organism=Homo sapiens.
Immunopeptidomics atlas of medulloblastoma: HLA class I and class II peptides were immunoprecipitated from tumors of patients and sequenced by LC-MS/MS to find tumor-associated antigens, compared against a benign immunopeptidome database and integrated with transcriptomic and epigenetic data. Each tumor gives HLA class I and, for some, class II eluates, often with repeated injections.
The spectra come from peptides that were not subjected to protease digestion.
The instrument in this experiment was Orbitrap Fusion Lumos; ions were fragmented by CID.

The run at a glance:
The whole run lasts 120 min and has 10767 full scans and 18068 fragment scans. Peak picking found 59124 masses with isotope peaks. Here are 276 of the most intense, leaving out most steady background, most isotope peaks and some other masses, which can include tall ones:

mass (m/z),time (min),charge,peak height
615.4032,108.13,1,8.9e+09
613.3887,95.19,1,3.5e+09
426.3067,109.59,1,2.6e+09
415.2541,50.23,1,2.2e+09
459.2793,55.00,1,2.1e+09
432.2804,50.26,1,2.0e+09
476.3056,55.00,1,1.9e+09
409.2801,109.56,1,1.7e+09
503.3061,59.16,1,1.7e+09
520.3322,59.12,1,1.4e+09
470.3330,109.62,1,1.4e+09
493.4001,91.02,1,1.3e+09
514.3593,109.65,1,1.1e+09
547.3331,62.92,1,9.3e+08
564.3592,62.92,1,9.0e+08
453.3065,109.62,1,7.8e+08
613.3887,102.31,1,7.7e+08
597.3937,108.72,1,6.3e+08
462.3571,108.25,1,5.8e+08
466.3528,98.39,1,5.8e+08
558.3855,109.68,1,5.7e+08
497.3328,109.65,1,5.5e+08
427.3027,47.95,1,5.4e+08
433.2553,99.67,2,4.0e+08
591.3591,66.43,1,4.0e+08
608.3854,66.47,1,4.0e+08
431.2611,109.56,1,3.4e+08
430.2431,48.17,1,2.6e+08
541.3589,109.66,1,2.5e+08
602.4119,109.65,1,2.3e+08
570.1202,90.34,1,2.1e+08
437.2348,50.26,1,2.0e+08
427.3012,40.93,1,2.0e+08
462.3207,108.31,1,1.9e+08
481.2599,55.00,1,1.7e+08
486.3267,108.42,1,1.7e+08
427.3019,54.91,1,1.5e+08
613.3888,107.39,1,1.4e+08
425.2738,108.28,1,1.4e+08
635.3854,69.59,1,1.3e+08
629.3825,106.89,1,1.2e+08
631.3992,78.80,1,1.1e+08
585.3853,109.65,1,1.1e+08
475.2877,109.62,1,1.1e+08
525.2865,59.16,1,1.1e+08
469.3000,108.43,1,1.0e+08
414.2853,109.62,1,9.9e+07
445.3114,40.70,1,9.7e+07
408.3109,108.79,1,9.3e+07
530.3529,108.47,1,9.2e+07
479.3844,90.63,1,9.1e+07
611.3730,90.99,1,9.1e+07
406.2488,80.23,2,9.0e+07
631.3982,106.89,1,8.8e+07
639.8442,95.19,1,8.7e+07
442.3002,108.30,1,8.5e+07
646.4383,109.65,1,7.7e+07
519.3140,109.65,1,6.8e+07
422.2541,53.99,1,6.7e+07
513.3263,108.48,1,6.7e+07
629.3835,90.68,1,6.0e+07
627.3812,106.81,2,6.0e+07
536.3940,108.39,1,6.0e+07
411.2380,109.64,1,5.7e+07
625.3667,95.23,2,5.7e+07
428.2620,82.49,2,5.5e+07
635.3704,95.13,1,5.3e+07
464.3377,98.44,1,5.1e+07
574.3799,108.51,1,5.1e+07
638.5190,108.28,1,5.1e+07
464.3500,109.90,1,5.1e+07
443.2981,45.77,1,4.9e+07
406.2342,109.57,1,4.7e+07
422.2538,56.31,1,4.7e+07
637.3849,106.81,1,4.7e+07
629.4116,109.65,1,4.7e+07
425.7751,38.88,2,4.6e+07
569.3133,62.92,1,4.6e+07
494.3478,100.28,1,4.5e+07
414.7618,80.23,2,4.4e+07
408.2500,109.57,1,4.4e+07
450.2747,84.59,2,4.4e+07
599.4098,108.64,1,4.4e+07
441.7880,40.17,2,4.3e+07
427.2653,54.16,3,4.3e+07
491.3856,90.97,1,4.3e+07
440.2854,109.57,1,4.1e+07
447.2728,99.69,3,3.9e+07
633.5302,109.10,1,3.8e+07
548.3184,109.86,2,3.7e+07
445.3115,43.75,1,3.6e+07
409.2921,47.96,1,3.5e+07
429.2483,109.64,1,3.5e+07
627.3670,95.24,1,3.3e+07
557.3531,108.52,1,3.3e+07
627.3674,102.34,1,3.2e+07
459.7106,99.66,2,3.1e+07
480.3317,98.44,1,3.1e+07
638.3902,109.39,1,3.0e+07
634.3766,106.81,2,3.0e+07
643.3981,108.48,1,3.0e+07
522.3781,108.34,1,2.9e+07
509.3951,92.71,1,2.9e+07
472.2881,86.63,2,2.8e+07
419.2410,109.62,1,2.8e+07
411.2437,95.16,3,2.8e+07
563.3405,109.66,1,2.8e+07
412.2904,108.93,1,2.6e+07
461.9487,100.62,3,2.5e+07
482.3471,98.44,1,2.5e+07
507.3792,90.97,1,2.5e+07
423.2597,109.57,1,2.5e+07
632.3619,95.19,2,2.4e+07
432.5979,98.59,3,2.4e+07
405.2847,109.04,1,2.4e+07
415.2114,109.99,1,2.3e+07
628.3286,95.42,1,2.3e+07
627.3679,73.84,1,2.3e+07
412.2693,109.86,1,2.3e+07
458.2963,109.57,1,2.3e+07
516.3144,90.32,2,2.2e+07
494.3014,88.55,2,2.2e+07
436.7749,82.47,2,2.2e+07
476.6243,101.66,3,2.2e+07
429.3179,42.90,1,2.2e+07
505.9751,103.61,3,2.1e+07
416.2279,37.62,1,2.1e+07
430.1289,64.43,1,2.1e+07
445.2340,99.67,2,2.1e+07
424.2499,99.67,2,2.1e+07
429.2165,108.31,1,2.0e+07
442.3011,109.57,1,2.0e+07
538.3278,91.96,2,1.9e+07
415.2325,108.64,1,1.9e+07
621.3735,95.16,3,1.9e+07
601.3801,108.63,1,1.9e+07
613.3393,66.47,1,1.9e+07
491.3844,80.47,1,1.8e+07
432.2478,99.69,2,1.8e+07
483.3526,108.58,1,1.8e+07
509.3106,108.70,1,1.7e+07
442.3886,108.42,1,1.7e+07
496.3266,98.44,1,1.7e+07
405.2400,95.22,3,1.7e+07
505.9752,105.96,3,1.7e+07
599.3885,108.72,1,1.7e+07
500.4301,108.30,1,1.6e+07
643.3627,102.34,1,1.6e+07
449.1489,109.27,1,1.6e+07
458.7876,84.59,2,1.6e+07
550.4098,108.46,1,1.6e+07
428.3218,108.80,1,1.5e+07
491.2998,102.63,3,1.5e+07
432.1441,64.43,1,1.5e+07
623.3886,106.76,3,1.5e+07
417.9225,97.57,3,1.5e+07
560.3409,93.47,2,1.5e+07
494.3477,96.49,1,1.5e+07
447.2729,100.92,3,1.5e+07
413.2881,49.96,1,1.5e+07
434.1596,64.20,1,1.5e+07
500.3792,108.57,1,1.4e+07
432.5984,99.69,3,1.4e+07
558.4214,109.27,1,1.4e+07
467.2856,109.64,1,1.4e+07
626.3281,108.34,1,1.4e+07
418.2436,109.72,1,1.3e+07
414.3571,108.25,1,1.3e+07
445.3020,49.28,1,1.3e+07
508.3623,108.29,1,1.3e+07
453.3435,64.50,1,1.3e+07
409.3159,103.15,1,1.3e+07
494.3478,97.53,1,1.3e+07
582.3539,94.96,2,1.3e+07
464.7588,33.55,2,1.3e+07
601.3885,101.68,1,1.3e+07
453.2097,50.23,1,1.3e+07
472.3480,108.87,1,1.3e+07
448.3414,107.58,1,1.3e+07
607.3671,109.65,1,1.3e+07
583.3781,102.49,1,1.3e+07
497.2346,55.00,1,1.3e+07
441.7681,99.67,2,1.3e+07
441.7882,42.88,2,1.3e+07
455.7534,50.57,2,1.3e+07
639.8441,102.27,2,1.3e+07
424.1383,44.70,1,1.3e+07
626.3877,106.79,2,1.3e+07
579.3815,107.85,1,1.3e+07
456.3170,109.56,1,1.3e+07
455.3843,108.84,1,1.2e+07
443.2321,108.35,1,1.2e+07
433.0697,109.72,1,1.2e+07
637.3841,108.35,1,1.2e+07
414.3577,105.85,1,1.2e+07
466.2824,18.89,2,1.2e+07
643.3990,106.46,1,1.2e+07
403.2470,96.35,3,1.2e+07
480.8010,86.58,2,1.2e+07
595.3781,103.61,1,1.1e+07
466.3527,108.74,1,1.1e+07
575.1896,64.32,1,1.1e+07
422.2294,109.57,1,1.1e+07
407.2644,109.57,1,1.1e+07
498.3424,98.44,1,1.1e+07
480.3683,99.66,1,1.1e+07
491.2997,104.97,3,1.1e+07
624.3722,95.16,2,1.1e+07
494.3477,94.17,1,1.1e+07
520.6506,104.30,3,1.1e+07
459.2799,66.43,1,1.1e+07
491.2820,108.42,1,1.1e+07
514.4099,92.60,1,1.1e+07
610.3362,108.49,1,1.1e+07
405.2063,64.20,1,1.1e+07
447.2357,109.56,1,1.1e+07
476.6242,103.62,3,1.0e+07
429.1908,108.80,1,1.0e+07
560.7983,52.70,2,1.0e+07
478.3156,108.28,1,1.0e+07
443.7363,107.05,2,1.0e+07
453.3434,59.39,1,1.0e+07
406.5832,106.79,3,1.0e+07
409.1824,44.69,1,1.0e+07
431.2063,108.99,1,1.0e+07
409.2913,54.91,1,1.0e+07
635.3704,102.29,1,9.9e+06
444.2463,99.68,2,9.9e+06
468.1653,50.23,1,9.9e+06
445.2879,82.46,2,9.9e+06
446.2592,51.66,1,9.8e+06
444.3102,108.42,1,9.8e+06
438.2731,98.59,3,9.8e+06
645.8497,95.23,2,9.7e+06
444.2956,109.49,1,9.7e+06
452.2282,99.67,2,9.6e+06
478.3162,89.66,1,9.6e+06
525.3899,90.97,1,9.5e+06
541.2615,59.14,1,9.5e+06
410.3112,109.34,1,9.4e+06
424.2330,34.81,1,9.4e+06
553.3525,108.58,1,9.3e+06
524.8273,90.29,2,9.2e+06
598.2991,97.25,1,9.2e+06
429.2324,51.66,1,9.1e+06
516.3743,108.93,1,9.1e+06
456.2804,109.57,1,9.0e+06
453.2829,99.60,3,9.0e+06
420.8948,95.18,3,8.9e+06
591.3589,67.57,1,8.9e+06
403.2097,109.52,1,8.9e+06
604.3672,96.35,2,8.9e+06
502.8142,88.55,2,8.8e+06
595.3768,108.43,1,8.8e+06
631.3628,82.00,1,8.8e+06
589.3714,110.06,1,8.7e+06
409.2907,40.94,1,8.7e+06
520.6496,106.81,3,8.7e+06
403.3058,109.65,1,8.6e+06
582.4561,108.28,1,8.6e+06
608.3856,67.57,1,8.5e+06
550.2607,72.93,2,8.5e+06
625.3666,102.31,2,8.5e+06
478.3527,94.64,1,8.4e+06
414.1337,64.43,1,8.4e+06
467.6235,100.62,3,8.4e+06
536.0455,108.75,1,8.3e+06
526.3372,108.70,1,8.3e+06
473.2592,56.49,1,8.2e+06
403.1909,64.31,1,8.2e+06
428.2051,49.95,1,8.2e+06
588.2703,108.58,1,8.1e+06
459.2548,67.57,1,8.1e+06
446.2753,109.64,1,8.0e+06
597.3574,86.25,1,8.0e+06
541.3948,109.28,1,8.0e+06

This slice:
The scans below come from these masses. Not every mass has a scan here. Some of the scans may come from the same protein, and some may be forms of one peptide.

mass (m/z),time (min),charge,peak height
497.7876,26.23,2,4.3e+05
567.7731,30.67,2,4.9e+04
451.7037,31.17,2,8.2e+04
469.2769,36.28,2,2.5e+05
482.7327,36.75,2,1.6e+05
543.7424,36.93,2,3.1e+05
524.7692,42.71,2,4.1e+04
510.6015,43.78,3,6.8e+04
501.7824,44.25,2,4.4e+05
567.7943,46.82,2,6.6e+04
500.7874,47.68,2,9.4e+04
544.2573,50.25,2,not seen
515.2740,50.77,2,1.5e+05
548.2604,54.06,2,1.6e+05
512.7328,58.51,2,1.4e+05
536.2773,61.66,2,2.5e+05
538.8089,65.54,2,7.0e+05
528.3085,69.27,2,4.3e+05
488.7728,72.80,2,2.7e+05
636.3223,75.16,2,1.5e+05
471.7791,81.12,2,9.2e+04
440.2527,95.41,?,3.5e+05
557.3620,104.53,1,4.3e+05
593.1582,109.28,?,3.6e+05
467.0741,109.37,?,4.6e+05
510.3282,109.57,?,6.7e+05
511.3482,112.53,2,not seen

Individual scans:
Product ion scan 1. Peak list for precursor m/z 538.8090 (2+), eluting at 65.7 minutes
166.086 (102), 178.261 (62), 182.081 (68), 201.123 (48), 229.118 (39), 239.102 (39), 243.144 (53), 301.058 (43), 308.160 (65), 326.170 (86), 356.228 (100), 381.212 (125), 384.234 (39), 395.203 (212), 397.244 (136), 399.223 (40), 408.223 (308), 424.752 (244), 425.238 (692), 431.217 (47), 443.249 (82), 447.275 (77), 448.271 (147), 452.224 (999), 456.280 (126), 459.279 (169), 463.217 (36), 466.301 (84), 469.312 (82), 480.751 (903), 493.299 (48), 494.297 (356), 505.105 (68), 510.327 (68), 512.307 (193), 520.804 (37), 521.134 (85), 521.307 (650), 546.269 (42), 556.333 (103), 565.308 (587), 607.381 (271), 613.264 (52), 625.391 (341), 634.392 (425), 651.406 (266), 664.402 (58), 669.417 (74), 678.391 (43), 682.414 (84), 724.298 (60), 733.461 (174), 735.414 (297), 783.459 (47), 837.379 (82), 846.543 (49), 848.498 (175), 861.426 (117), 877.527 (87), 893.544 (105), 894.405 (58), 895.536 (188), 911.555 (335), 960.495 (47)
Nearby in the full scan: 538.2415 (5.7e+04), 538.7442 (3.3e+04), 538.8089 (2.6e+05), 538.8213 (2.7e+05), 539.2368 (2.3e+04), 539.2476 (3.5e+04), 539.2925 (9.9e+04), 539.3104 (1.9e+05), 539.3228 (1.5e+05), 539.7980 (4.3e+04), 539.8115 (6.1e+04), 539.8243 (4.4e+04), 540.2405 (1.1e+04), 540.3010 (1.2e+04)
Call: EVIGLLGGRY
Confidence: confident, 99%
Runners-up: none found
Peaks accounted for: y4 452.22, y5 565.31, b5-H2O 494.30, b6 625.39, y7 735.41, b6-H2O 607.38, y8 2+ 424.75, y3 395.20, b5 512.31, b9 895.54, y8 848.50, b9 2+ 448.27, b4-H2O 381.21, b9-H2O 877.53, b7 682.41, y1 182.08, b7-H2O 664.40, a2 201.12, y6 678.39, b4 399.22, int LGGR 384.23, b2 229.12
Looks chimeric with: ETIVIINKF (2+, m/z 538.82): y1 166.09, y3 408.22, b4 443.25, y4 521.31, b5 556.33, y5 634.39, b6 669.42, y6 733.46, b7 783.46, y7 846.54, b8 911.56

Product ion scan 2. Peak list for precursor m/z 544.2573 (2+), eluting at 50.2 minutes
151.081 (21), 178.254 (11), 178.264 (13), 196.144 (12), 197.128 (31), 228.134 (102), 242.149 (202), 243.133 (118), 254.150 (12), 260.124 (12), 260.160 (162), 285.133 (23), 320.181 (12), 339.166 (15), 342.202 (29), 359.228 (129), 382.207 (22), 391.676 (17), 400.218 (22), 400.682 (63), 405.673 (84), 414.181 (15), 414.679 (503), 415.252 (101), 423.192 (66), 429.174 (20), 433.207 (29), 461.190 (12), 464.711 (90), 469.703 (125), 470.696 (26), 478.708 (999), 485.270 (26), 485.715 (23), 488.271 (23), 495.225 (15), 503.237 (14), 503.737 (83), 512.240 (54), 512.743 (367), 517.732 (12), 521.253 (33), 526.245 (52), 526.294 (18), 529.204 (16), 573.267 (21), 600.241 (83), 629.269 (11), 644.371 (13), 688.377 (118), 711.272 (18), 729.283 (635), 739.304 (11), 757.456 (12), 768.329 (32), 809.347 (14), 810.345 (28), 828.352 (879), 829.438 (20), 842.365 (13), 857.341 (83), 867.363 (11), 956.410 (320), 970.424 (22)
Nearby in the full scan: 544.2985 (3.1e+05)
Call: FHEDAEVQL
Confidence: confident, 99%
Runners-up: none found
Peaks accounted for: b8 2+ 478.71, b7 828.35, b6 729.28, b7 2+ 414.68, b8 956.41, y2-H2O 242.15, y2 260.16, y3 359.23, b8-H2O 2+ 469.70, y2-NH3 243.13, int VQ 228.13, b7-H2O 2+ 405.67, b5 600.24, y3-NH3 342.20, b7-H2O 810.35, y4 488.27, b2 285.13, b6-H2O 711.27, b4 529.20, b3 414.18

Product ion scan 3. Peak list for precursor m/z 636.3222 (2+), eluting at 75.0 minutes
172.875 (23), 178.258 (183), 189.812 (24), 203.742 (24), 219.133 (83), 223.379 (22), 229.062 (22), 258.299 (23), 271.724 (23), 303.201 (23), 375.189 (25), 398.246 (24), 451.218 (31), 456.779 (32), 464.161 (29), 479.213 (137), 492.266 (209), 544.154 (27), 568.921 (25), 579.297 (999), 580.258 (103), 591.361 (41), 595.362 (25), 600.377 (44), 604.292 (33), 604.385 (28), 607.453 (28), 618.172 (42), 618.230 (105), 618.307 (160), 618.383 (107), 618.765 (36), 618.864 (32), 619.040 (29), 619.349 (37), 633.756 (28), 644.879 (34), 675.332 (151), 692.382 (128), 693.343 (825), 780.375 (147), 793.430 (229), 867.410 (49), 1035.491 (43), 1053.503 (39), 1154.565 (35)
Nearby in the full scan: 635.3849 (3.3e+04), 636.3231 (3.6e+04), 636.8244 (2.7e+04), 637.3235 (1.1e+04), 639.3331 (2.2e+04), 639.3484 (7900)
Call: unidentified

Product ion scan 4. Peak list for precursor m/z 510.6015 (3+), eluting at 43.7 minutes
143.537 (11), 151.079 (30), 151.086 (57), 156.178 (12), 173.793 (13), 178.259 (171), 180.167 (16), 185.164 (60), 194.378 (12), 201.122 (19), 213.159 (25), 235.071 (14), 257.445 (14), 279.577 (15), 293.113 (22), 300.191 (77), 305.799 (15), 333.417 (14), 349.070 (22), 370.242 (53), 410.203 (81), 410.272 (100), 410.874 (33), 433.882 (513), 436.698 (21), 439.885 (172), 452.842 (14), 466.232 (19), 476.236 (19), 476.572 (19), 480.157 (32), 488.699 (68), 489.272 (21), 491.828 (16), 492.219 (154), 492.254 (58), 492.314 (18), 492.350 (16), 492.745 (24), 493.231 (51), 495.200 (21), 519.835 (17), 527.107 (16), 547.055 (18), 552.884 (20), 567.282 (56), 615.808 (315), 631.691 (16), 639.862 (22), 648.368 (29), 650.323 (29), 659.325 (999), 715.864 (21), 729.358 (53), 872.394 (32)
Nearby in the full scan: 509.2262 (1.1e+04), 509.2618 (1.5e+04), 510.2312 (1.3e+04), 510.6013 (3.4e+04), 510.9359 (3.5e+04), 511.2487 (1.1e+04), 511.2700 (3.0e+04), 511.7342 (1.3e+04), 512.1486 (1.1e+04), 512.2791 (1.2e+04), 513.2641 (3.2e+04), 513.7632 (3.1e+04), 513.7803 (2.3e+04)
Call: unknown

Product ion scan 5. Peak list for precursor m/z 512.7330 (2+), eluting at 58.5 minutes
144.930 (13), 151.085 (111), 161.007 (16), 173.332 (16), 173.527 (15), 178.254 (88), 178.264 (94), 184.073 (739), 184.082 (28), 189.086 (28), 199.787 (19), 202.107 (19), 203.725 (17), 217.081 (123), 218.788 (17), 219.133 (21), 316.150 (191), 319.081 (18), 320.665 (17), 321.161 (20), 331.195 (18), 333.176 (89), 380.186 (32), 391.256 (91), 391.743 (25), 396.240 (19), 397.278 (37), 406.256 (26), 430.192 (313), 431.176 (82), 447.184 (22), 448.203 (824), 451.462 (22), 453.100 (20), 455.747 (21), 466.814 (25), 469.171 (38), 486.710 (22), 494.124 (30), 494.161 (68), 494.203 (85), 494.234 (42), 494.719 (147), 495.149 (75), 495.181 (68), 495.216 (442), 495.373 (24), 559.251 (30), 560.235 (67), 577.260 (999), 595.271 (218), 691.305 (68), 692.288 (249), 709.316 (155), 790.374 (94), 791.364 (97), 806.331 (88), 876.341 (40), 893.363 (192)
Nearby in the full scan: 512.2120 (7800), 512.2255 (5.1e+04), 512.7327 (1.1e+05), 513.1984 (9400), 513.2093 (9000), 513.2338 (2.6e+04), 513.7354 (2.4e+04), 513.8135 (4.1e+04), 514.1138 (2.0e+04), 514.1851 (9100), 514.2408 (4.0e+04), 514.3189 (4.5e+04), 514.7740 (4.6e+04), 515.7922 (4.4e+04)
Call: SEVNFDNSI
Confidence: confident, 99%
Runners-up: none found
Peaks accounted for: b5 577.26, y4 448.20, b4 430.19, b6 692.29, y5 595.27, b8 893.36, b3 316.15, y6 709.32, b2 217.08, y7-H2O 790.37, y3 333.18, b7 806.33, y4-NH3 431.18, y6-H2O 691.31, b5-NH3 560.24, b8-NH3 876.34, b5-H2O 559.25, a2 189.09, y2 219.13

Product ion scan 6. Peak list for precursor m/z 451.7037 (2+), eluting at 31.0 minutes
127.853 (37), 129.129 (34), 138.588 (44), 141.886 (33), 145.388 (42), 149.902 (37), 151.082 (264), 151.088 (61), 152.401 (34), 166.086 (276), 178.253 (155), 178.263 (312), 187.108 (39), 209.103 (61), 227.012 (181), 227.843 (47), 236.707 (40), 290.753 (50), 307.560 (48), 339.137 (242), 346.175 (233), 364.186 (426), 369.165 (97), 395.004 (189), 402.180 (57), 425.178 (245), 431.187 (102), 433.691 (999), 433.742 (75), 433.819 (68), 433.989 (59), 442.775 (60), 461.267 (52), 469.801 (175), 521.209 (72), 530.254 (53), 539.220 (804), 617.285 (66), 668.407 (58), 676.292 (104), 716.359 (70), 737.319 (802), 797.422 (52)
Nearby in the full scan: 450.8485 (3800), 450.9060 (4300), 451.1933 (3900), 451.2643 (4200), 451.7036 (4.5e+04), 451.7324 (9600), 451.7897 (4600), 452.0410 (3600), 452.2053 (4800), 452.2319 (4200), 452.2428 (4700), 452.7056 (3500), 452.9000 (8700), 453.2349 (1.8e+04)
Call: AHSGGEPTF
Confidence: fairly confident, 90%
Runners-up: none found
Peaks accounted for: b6 539.22, b8 737.32, y3 364.19, y1 166.09, y3-H2O 346.18, y7-H2O 676.29, b8 2+ 369.17, b6-H2O 521.21, b2 209.10

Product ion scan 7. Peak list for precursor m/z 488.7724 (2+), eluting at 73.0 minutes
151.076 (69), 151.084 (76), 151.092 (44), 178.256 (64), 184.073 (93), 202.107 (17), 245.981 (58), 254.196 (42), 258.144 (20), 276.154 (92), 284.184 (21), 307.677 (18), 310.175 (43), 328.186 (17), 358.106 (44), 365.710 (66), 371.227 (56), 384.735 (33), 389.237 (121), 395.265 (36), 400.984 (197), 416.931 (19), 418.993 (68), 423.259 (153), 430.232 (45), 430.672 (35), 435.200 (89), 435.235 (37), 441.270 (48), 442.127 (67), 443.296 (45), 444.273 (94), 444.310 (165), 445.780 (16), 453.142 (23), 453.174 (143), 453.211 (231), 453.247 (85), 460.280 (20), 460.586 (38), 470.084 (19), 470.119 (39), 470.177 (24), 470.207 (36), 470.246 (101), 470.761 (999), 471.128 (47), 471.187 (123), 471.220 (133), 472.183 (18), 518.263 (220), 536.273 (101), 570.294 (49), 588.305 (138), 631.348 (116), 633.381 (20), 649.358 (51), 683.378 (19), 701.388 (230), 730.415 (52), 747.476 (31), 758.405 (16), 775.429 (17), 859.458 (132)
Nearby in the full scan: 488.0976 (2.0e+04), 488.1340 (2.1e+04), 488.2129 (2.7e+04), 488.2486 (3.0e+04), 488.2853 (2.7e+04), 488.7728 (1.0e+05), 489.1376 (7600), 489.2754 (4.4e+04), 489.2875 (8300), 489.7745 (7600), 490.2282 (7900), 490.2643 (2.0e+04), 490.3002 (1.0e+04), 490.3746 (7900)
Call: EVVIM(ox)IGTV
Confidence: confident, 99%
Runners-up: none found
Peaks accounted for: b6 701.39, y5-H2O 518.26, b4-H2O 423.26, b5 588.31, b8 859.46, y4 389.24, y6-H2O 631.35, y5 536.27, y3 276.15, y4-H2O 371.23, y7-H2O 730.42, y6 649.36, b5-H2O 570.29, b4 441.27, b3-H2O 310.18, y3-H2O 258.14, b6-H2O 683.38, b3 328.19, b7 758.41

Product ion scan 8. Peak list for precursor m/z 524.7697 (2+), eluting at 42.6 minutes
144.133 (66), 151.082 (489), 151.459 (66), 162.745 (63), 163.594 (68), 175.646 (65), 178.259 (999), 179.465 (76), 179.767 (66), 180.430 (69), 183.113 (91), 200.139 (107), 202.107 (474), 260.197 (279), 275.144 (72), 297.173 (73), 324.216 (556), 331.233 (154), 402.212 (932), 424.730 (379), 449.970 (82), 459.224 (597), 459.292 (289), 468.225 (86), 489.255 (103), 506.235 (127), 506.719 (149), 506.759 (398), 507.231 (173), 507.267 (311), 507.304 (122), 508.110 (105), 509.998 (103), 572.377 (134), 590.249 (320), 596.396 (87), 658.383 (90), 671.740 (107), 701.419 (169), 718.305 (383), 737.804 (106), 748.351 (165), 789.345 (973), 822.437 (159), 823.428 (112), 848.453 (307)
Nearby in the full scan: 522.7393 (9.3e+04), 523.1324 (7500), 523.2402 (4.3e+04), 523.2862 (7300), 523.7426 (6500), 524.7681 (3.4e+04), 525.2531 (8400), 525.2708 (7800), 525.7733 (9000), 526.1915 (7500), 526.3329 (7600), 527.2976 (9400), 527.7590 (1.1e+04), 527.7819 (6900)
Call: AEM(ox)ELQAKL
Confidence: confident, 99%
Runners-up: none found
Peaks accounted for: b7 789.35, b8 2+ 459.22, b6 718.31, y7 2+ 424.73, b5 590.25, y7 848.45, y4 459.29, y2 260.20, y6 701.42, y3 331.23, y5 572.38, y8 2+ 489.26

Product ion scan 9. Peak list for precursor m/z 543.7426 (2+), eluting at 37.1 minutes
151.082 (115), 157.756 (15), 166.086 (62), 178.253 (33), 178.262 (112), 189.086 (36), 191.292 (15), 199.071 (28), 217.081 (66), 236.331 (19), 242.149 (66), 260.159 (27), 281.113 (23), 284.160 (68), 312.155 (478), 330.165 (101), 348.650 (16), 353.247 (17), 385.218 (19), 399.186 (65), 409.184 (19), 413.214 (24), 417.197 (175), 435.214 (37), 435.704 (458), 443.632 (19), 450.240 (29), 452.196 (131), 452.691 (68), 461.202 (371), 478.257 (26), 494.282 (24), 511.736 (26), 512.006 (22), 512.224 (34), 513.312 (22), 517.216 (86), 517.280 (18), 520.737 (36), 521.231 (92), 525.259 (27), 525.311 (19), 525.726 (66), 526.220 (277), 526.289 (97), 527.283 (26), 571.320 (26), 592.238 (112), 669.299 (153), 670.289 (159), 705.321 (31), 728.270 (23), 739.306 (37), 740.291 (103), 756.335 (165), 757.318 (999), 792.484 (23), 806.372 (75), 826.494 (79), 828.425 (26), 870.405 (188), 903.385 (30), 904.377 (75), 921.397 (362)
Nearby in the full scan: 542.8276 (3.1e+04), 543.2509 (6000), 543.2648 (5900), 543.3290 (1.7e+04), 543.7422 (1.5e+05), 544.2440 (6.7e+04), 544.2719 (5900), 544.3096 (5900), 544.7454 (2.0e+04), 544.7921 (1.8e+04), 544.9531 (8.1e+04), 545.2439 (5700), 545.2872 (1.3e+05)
Call: DTISKM(ox)NDF
Confidence: confident, 99%
Runners-up: none found
Peaks accounted for: y6 757.32, b3-H2O 312.16, y7 2+ 435.70, b8 2+ 461.20, b8 921.40, y7 870.41, b4 417.20, y5 670.29, b8-H2O 2+ 452.20, y6-NH3 740.29, b3 330.17, b8-NH3 904.38, b7 806.37, b8-NH3 2+ 452.69, b2 217.08, b4-H2O 399.19, y1 166.09, y6-H2O 739.31, a2 189.09, b8-H2O 903.39, b2-H2O 199.07, b5-H2O 527.28, y2 281.11

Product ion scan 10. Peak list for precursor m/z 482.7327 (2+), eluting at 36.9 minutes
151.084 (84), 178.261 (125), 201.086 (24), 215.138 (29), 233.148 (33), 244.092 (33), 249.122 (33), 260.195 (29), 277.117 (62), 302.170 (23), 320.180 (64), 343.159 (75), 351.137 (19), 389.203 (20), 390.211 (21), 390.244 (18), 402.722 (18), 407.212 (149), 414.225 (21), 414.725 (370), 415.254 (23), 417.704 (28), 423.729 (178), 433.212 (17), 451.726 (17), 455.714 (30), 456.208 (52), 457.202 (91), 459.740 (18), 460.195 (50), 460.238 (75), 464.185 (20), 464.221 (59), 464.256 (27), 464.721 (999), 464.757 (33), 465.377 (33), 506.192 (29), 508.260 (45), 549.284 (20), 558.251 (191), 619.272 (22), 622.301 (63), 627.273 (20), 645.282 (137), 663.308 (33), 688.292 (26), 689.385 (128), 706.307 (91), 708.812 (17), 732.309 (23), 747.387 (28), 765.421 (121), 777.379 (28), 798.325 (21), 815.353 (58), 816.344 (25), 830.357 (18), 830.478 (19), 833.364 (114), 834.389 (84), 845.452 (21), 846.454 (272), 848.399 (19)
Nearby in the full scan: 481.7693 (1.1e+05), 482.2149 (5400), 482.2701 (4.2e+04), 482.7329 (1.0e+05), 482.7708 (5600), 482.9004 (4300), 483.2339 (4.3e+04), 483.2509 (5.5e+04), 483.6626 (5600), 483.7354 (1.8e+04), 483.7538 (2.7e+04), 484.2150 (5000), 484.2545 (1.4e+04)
Call: NEVNTSSTI
Confidence: confident, 99%
Runners-up: none found
Peaks accounted for: b5 558.25, y4 407.21, b6 645.28, b8 833.36, b4 457.20, b3 343.16, y3 320.18, y6 622.30, b8-H2O 815.35, y5 508.26, b2 244.09, y2 233.15, y2-H2O 215.14, y3-H2O 302.17, b7 732.31, b6-H2O 627.27, y4-H2O 389.20

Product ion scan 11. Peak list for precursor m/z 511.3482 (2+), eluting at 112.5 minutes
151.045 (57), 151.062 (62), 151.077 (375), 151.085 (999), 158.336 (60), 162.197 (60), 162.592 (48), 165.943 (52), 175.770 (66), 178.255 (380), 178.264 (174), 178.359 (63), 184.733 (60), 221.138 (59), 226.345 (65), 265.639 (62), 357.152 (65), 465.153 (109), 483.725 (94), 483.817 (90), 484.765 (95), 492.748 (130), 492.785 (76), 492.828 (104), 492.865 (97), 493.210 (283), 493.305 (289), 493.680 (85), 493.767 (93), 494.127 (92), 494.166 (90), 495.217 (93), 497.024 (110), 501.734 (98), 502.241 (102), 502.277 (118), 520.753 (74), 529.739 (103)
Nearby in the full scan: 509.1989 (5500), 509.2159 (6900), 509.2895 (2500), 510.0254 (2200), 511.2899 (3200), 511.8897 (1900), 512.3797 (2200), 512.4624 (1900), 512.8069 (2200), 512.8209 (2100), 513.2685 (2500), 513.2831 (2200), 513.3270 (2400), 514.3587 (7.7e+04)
Call: unassigned

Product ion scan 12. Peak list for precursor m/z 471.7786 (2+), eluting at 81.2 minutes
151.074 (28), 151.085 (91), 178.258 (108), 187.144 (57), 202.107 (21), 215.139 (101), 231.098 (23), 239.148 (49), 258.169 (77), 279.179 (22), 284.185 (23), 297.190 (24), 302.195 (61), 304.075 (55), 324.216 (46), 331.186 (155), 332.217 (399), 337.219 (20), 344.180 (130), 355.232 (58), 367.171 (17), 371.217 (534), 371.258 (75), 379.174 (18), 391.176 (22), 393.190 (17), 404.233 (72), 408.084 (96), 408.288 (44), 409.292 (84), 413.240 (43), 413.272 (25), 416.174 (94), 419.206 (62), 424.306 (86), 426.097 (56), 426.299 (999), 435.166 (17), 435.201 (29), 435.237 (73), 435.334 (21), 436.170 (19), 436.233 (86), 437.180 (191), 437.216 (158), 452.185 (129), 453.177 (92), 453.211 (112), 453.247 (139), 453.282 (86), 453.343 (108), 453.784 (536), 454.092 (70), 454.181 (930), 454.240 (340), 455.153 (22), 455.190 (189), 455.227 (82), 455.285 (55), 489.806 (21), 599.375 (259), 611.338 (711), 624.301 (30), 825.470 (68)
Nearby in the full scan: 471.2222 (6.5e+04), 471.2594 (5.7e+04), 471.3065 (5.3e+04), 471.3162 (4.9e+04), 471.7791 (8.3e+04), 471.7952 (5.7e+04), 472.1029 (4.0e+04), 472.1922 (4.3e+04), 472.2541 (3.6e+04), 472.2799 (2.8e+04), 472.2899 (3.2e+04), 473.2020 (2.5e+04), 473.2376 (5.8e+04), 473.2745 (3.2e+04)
Call: TEIPGITLV
Confidence: tentative, 50%
Runners-up: none found
Peaks accounted for: b6 611.34, y3 332.22, y6 599.38, b3 344.18, b8 825.47, b2 231.10

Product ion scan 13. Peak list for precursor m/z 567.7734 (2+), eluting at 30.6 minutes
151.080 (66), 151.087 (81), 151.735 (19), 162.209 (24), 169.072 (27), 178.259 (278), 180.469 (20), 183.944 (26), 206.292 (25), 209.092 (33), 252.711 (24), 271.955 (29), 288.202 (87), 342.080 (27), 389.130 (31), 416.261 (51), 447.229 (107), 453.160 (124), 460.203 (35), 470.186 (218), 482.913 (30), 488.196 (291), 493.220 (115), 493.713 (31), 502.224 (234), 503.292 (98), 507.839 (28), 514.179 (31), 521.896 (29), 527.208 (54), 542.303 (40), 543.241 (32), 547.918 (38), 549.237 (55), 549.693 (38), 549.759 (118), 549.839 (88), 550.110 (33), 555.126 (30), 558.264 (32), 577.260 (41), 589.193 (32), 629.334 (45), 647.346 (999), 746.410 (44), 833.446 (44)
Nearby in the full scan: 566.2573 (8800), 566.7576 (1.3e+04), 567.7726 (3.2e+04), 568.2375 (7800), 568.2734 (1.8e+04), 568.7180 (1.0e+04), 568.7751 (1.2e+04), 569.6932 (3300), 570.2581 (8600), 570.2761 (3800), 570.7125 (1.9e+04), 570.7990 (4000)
Call: GEDSVSGSQRI
Confidence: confident, 99%
Runners-up: none found
Peaks accounted for: y6 647.35, b5 488.20, b10 2+ 502.22, b5-H2O 470.19, b10-H2O 2+ 493.22, y4 503.29, y2 288.20, y3 416.26, y6-H2O 629.33, y8 833.45, y7 746.41, y5-H2O 542.30, a5 460.20, b4 389.13, b10-NH3 2+ 493.71

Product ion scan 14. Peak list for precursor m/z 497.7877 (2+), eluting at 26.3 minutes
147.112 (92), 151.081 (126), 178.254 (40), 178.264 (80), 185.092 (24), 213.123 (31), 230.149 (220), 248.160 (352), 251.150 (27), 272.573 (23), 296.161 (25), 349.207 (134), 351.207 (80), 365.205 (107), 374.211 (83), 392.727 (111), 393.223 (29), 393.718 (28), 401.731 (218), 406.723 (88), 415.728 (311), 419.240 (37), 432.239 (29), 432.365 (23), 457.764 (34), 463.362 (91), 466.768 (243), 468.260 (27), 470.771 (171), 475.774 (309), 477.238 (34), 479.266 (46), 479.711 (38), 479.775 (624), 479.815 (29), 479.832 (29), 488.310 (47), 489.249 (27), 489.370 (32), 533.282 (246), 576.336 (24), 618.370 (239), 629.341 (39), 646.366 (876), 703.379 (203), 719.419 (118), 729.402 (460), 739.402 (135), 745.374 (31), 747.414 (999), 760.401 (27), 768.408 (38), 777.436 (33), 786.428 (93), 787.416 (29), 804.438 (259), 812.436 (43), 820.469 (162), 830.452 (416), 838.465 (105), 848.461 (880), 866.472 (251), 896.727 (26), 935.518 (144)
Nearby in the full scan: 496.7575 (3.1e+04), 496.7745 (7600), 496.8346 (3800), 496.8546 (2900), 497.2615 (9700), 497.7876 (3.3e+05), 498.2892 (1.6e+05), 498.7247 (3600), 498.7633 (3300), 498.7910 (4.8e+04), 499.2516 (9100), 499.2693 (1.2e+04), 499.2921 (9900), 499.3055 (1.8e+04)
Call: RVYGGLTTK
Confidence: confident, 99%
Runners-up: none found
Peaks accounted for: b7 747.41, b8 848.46, b6 646.37, b7-H2O 729.40, b8-H2O 830.45, y2 248.16, b8-H2O 2+ 415.73, b5 533.28, a6 618.37, y2-H2O 230.15, a8 820.47, y7 739.40, y3 349.21, a7 719.42, b7-H2O 2+ 365.21, y8 838.47, y1 147.11, b7 2+ 374.21, b6-NH3 629.34, b3 419.24, y6 576.34

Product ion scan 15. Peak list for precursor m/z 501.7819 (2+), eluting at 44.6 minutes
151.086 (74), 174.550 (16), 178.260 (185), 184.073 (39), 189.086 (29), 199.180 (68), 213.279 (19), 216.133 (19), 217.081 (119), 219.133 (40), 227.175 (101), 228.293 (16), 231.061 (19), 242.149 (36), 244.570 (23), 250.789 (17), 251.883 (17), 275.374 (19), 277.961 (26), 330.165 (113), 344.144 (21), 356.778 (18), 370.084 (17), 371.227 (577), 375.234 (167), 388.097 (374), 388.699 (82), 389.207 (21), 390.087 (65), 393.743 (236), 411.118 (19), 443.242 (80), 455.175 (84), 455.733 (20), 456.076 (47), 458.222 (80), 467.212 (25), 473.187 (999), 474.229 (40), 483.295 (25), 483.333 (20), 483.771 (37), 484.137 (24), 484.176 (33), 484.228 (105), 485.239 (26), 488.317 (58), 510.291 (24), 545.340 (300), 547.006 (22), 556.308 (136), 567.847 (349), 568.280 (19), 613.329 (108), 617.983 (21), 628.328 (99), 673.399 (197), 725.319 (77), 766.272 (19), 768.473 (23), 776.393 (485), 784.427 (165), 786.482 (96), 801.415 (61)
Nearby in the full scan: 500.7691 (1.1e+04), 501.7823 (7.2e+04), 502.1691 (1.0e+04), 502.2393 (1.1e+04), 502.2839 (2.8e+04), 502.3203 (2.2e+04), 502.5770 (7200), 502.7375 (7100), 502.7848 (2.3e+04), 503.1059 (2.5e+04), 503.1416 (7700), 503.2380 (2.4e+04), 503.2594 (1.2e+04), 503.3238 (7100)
Call: SEIQGLRTV
Confidence: confident, 99%
Runners-up: none found
Peaks accounted for: y5 545.34, y7 2+ 393.74, y6 673.40, y3 375.23, b7 784.43, b2 217.08, b3 330.17, b6 628.33, y7 786.48, b4 458.22, b8 2+ 443.24, y4 488.32, y2 219.13, a2 189.09, y7-H2O 768.47

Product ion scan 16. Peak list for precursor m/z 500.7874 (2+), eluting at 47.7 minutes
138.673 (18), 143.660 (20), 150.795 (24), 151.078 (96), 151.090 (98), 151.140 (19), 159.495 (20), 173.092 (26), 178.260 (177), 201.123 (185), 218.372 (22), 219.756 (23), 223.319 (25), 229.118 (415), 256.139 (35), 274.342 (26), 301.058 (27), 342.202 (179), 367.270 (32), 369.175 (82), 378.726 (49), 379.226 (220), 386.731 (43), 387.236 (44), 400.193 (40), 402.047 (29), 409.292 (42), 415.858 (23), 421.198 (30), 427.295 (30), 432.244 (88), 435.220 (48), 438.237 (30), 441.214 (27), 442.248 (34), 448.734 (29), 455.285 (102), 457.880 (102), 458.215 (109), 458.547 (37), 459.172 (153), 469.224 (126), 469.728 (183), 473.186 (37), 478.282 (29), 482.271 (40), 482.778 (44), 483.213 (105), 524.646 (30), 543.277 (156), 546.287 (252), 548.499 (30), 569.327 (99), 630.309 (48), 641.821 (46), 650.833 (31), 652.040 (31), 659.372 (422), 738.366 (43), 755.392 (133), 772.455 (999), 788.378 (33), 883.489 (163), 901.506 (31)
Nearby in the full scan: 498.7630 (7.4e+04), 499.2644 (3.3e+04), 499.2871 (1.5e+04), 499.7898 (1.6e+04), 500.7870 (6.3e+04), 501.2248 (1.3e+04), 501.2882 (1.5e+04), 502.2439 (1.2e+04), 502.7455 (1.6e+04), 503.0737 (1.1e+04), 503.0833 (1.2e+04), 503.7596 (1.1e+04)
Call: VEILNGEKV
Confidence: confident, 99%
Runners-up: none found
Peaks accounted for: y7 772.46, y6 659.37, b2 229.12, y5 546.29, a2 201.12, b3 342.20, b8 883.49, b7 755.39, b4 455.29, b5 569.33, y4 432.24, b7-NH3 738.37, y7 2+ 386.73, b8 2+ 442.25, y8 901.51

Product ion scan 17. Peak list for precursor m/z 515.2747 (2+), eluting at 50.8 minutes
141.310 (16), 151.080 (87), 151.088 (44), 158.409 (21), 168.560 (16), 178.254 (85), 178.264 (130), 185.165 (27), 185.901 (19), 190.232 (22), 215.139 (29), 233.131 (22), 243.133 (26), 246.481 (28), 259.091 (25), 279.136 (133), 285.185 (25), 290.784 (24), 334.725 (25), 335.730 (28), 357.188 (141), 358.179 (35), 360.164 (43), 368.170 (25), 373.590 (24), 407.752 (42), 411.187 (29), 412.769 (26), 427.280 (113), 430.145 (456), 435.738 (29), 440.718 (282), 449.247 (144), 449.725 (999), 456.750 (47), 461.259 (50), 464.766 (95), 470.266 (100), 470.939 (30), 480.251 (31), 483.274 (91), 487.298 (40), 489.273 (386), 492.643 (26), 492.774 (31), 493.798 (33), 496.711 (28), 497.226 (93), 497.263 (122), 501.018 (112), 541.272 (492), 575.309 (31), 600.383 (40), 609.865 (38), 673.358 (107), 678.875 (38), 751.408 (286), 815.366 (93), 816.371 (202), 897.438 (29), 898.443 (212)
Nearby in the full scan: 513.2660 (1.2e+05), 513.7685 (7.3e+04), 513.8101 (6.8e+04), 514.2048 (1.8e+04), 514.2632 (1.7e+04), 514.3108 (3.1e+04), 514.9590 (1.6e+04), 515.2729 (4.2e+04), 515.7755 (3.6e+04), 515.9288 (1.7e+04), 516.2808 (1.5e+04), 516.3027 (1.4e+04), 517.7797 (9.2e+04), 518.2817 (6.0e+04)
Call: REAPSPLM(ox)I
Confidence: confident, 98%
Runners-up: none found
Peaks accounted for: b8 2+ 449.73, b5 541.27, y4 489.27, b7 751.41, b8-H2O 2+ 440.72, b8 898.44, b3 357.19, y2 279.14, y6 673.36, prec-CH4SO 2+ 483.27, int PLM(ox) 358.18, y2-CH4SO 215.14

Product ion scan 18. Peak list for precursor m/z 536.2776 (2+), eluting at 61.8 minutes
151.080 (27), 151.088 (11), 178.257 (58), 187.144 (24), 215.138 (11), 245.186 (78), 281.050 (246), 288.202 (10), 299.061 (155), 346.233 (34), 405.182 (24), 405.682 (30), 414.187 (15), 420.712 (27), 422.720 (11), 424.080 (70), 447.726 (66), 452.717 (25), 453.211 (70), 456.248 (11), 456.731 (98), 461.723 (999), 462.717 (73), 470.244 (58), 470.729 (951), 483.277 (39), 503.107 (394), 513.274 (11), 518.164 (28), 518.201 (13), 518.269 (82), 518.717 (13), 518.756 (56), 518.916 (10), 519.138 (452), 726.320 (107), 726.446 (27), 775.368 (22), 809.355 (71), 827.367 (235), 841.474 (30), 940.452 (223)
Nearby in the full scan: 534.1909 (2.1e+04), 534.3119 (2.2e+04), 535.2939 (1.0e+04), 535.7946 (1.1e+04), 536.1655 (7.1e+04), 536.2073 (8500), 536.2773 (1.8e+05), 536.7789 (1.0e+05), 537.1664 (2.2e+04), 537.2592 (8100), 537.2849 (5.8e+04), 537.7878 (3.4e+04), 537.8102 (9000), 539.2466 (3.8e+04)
Call: THEPNFTII
Confidence: leaning, 70%
Runners-up: none found
Peaks accounted for: b8-H2O 2+ 461.72, b8 2+ 470.73, b7 827.37, b8 940.45, b6 726.32, y2 245.19, b7-H2O 809.36, y3 346.23, b7-H2O 2+ 405.18, int TI-CO 187.14, b7 2+ 414.19, int TI 215.14

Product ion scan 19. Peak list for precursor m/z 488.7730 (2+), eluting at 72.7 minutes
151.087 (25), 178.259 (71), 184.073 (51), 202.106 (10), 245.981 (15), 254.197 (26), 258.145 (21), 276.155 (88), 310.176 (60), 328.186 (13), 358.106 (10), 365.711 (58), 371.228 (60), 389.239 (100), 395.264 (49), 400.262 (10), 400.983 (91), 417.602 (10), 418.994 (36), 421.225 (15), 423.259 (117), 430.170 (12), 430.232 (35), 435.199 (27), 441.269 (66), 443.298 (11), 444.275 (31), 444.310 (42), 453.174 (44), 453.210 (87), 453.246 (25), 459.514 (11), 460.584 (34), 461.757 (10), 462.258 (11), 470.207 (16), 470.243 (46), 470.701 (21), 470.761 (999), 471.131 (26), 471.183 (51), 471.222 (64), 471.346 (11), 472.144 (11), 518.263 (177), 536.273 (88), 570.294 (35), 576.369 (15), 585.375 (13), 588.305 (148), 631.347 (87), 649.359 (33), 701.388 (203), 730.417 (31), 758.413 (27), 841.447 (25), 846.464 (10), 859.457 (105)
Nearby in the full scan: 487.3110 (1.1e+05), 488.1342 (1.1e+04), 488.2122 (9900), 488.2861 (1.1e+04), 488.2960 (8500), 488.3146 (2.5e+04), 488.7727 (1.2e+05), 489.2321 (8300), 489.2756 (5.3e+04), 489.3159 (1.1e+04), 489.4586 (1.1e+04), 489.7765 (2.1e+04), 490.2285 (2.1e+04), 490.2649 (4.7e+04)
Same precursor as scan 7 and at about the same time. The peaks in common include that scan's b5, b6, b7, b8, y3, y4, y5 and y6.
Call: EVVIM(ox)IGTV
Confidence: confident, 99%
Runners-up: none found
Peaks accounted for: b6 701.39, y5-H2O 518.26, b5 588.31, b4-H2O 423.26, b8 859.46, y4 389.24, y3 276.16, y5 536.27, y6-H2O 631.35, b4 441.27, y4-H2O 371.23, b3-H2O 310.18, b5-H2O 570.29, y6 649.36, y7-H2O 730.42, b7 758.41, b8-H2O 841.45, y3-H2O 258.15, b3 328.19

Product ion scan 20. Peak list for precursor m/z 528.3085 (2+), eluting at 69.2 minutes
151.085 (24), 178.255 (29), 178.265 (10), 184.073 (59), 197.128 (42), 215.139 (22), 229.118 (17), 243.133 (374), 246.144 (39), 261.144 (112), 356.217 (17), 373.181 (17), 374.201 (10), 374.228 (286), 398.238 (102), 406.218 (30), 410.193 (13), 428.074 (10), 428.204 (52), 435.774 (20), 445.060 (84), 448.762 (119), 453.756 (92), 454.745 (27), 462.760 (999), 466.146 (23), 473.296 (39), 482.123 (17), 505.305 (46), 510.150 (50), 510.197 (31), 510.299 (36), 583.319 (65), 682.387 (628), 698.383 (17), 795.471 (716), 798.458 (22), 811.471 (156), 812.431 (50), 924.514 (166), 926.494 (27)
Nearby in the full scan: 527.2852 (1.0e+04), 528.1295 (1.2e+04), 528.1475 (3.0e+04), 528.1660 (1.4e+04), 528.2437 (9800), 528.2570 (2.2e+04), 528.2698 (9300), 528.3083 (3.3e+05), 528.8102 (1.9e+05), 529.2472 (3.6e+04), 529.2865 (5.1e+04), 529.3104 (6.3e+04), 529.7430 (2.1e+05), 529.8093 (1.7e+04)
Call: TRDPLVIEL
Confidence: fairly confident, 95%
Runners-up: none found
Peaks accounted for: b8 2+ 462.76, b7 795.47, b6 682.39, y2-H2O 243.13, y3 374.23, b8 924.51, y2 261.14, b7 2+ 398.24, b8-H2O 2+ 453.76, b5 583.32, y4 473.30, y7 798.46, b3 373.18, y3-H2O 356.22

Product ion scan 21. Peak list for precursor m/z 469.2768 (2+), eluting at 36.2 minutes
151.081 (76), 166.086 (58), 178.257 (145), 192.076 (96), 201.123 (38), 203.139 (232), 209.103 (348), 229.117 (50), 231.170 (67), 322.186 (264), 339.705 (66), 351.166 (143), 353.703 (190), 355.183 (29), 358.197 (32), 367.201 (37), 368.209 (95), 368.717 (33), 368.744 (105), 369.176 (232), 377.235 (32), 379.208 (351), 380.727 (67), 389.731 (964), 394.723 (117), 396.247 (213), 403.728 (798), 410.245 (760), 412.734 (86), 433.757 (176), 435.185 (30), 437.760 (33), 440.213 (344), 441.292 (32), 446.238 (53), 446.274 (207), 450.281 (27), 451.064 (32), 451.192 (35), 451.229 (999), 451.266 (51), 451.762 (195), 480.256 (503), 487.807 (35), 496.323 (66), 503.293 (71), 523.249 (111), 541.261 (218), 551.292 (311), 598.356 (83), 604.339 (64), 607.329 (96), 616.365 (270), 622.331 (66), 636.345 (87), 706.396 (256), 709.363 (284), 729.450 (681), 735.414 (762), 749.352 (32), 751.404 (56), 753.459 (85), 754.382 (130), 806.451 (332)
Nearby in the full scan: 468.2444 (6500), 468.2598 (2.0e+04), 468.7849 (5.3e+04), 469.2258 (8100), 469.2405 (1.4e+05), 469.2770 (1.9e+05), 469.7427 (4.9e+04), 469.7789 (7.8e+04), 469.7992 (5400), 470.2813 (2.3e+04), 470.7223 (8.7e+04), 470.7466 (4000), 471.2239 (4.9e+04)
Call: AHIKDAVAL
Confidence: confident, 99%
Runners-up: none found
Peaks accounted for: b8 2+ 403.73, b7 735.41, y7 729.45, b2 209.10, b8 806.45, y6 616.37, b3 322.19, y2 203.14, y8 2+ 433.76, b8-H2O 2+ 394.72, b7 2+ 368.21, b6 636.35, y6-H2O 598.36, b4 450.28
Looks chimeric with: EVSAATGRF (2+, m/z 469.24): y1 166.09, b2 229.12, y3 379.21, y4 480.26, y5 551.29, y6 622.33, y7 709.36

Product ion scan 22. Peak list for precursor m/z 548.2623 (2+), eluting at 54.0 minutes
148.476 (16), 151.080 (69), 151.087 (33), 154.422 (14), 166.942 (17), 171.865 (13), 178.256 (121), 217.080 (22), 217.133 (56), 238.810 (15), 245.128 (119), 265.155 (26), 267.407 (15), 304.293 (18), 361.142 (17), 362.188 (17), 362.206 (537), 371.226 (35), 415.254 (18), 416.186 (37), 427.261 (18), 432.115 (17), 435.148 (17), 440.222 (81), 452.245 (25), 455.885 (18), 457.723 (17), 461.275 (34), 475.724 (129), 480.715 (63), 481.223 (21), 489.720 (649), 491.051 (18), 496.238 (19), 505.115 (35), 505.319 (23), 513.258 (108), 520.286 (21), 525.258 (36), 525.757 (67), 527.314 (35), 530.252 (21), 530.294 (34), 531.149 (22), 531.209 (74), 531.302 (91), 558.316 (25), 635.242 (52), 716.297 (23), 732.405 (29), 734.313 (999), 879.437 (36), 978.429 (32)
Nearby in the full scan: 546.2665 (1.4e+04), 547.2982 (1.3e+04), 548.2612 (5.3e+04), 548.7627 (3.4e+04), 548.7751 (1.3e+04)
Call: SEM(ox)DRVPFV
Confidence: fairly confident, 95%
Runners-up: none found
Peaks accounted for: b6 734.31, b8 2+ 489.72, y3 362.21, int PF 245.13, y7 2+ 440.22, b8-H2O 2+ 480.72, int PF-CO 217.13, b5 635.24, b7 2+ 416.19, y7 879.44, y4 461.28, b8 978.43, y6 732.41, y2 265.16, b6-H2O 716.30, b2 217.08

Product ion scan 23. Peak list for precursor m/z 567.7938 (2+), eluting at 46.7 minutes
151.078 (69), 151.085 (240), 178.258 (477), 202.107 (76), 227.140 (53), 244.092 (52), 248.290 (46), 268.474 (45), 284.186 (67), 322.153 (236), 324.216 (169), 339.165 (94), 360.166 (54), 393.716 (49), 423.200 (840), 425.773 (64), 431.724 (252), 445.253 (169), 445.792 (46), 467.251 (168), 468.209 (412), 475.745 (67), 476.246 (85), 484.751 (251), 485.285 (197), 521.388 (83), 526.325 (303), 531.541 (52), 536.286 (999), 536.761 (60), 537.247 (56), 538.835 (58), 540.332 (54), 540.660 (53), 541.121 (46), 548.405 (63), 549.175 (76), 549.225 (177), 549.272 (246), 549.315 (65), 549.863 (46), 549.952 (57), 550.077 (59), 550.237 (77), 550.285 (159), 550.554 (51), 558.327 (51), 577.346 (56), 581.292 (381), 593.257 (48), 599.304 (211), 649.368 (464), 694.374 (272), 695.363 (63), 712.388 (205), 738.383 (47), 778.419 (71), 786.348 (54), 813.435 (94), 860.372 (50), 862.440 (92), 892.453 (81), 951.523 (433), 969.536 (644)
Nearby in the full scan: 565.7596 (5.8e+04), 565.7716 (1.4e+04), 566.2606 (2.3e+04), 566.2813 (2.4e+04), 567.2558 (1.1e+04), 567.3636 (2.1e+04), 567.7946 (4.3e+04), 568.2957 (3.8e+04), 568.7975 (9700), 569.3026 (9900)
Call: ELNEIITRM(ox)
Confidence: confident, 98%
Runners-up: none found
Peaks accounted for: y4 536.29, y3 423.20, b8 969.54, y5 649.37, b8-H2O 951.52, b4-H2O 468.21, b5-H2O 581.29, b6-H2O 694.37, y2 322.15, b5 599.30, b6 712.39, b7 813.44, b3-H2O 339.17, y7 892.45, y6 778.42, b6-NH3 695.36, int NE 244.09

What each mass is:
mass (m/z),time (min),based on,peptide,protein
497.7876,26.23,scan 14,RVYGGLTTK,PDCD6IP
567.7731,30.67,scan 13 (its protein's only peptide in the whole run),GEDSVSGSQRI,SMC1A (rests on one peptide)
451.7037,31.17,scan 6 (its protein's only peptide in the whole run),AHSGGEPTF,STARD8 (rests on one peptide)
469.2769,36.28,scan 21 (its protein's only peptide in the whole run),AHIKDAVAL,XPNPEP1 (rests on one peptide)
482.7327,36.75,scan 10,NEVNTSSTI,PDGFRB
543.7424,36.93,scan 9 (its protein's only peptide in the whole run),DTISKM(ox)NDF,IFI16 (rests on one peptide)
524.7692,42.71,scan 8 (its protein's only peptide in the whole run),AEM(ox)ELQAKL,TGIF1 (rests on one peptide)
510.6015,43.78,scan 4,no label,-
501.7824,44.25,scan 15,SEIQGLRTV,MPDZ
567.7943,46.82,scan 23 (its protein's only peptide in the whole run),ELNEIITRM(ox),NEK2 (rests on one peptide)
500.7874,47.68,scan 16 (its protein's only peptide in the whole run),VEILNGEKV,KLHL6 (rests on one peptide)
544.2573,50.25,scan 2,FHEDAEVQL,PDGFRB
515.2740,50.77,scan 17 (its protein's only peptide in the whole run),REAPSPLM(ox)I,BRD4 (rests on one peptide)
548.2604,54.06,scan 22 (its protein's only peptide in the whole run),SEM(ox)DRVPFV,STAT6 (rests on one peptide)
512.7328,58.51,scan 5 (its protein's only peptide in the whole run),SEVNFDNSI,ENC1 (rests on one peptide)
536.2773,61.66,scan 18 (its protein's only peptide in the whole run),THEPNFTII (uncertain),"XRN2, if the peptide is right (rests on one peptide)"
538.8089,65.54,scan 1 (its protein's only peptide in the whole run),EVIGLLGGRY,MYSM1 (rests on one peptide)
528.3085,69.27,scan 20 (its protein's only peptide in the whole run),TRDPLVIEL,FKBP11 (rests on one peptide)
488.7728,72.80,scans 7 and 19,EVVIM(ox)IGTV,KIFAP3
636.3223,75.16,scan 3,no label,-
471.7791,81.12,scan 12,TEIPGITLV (only a guess),"GSAP, if the peptide is right"
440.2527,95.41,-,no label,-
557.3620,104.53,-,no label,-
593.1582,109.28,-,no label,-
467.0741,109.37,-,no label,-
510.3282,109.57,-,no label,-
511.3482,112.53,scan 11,no label,-

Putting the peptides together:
- Scans 2 and 10: 2 peptides of Platelet-derived growth factor receptor beta (PDGFRB, P09619). These scans cover residues 399-407 and 1050-1058 of its 1106 residues.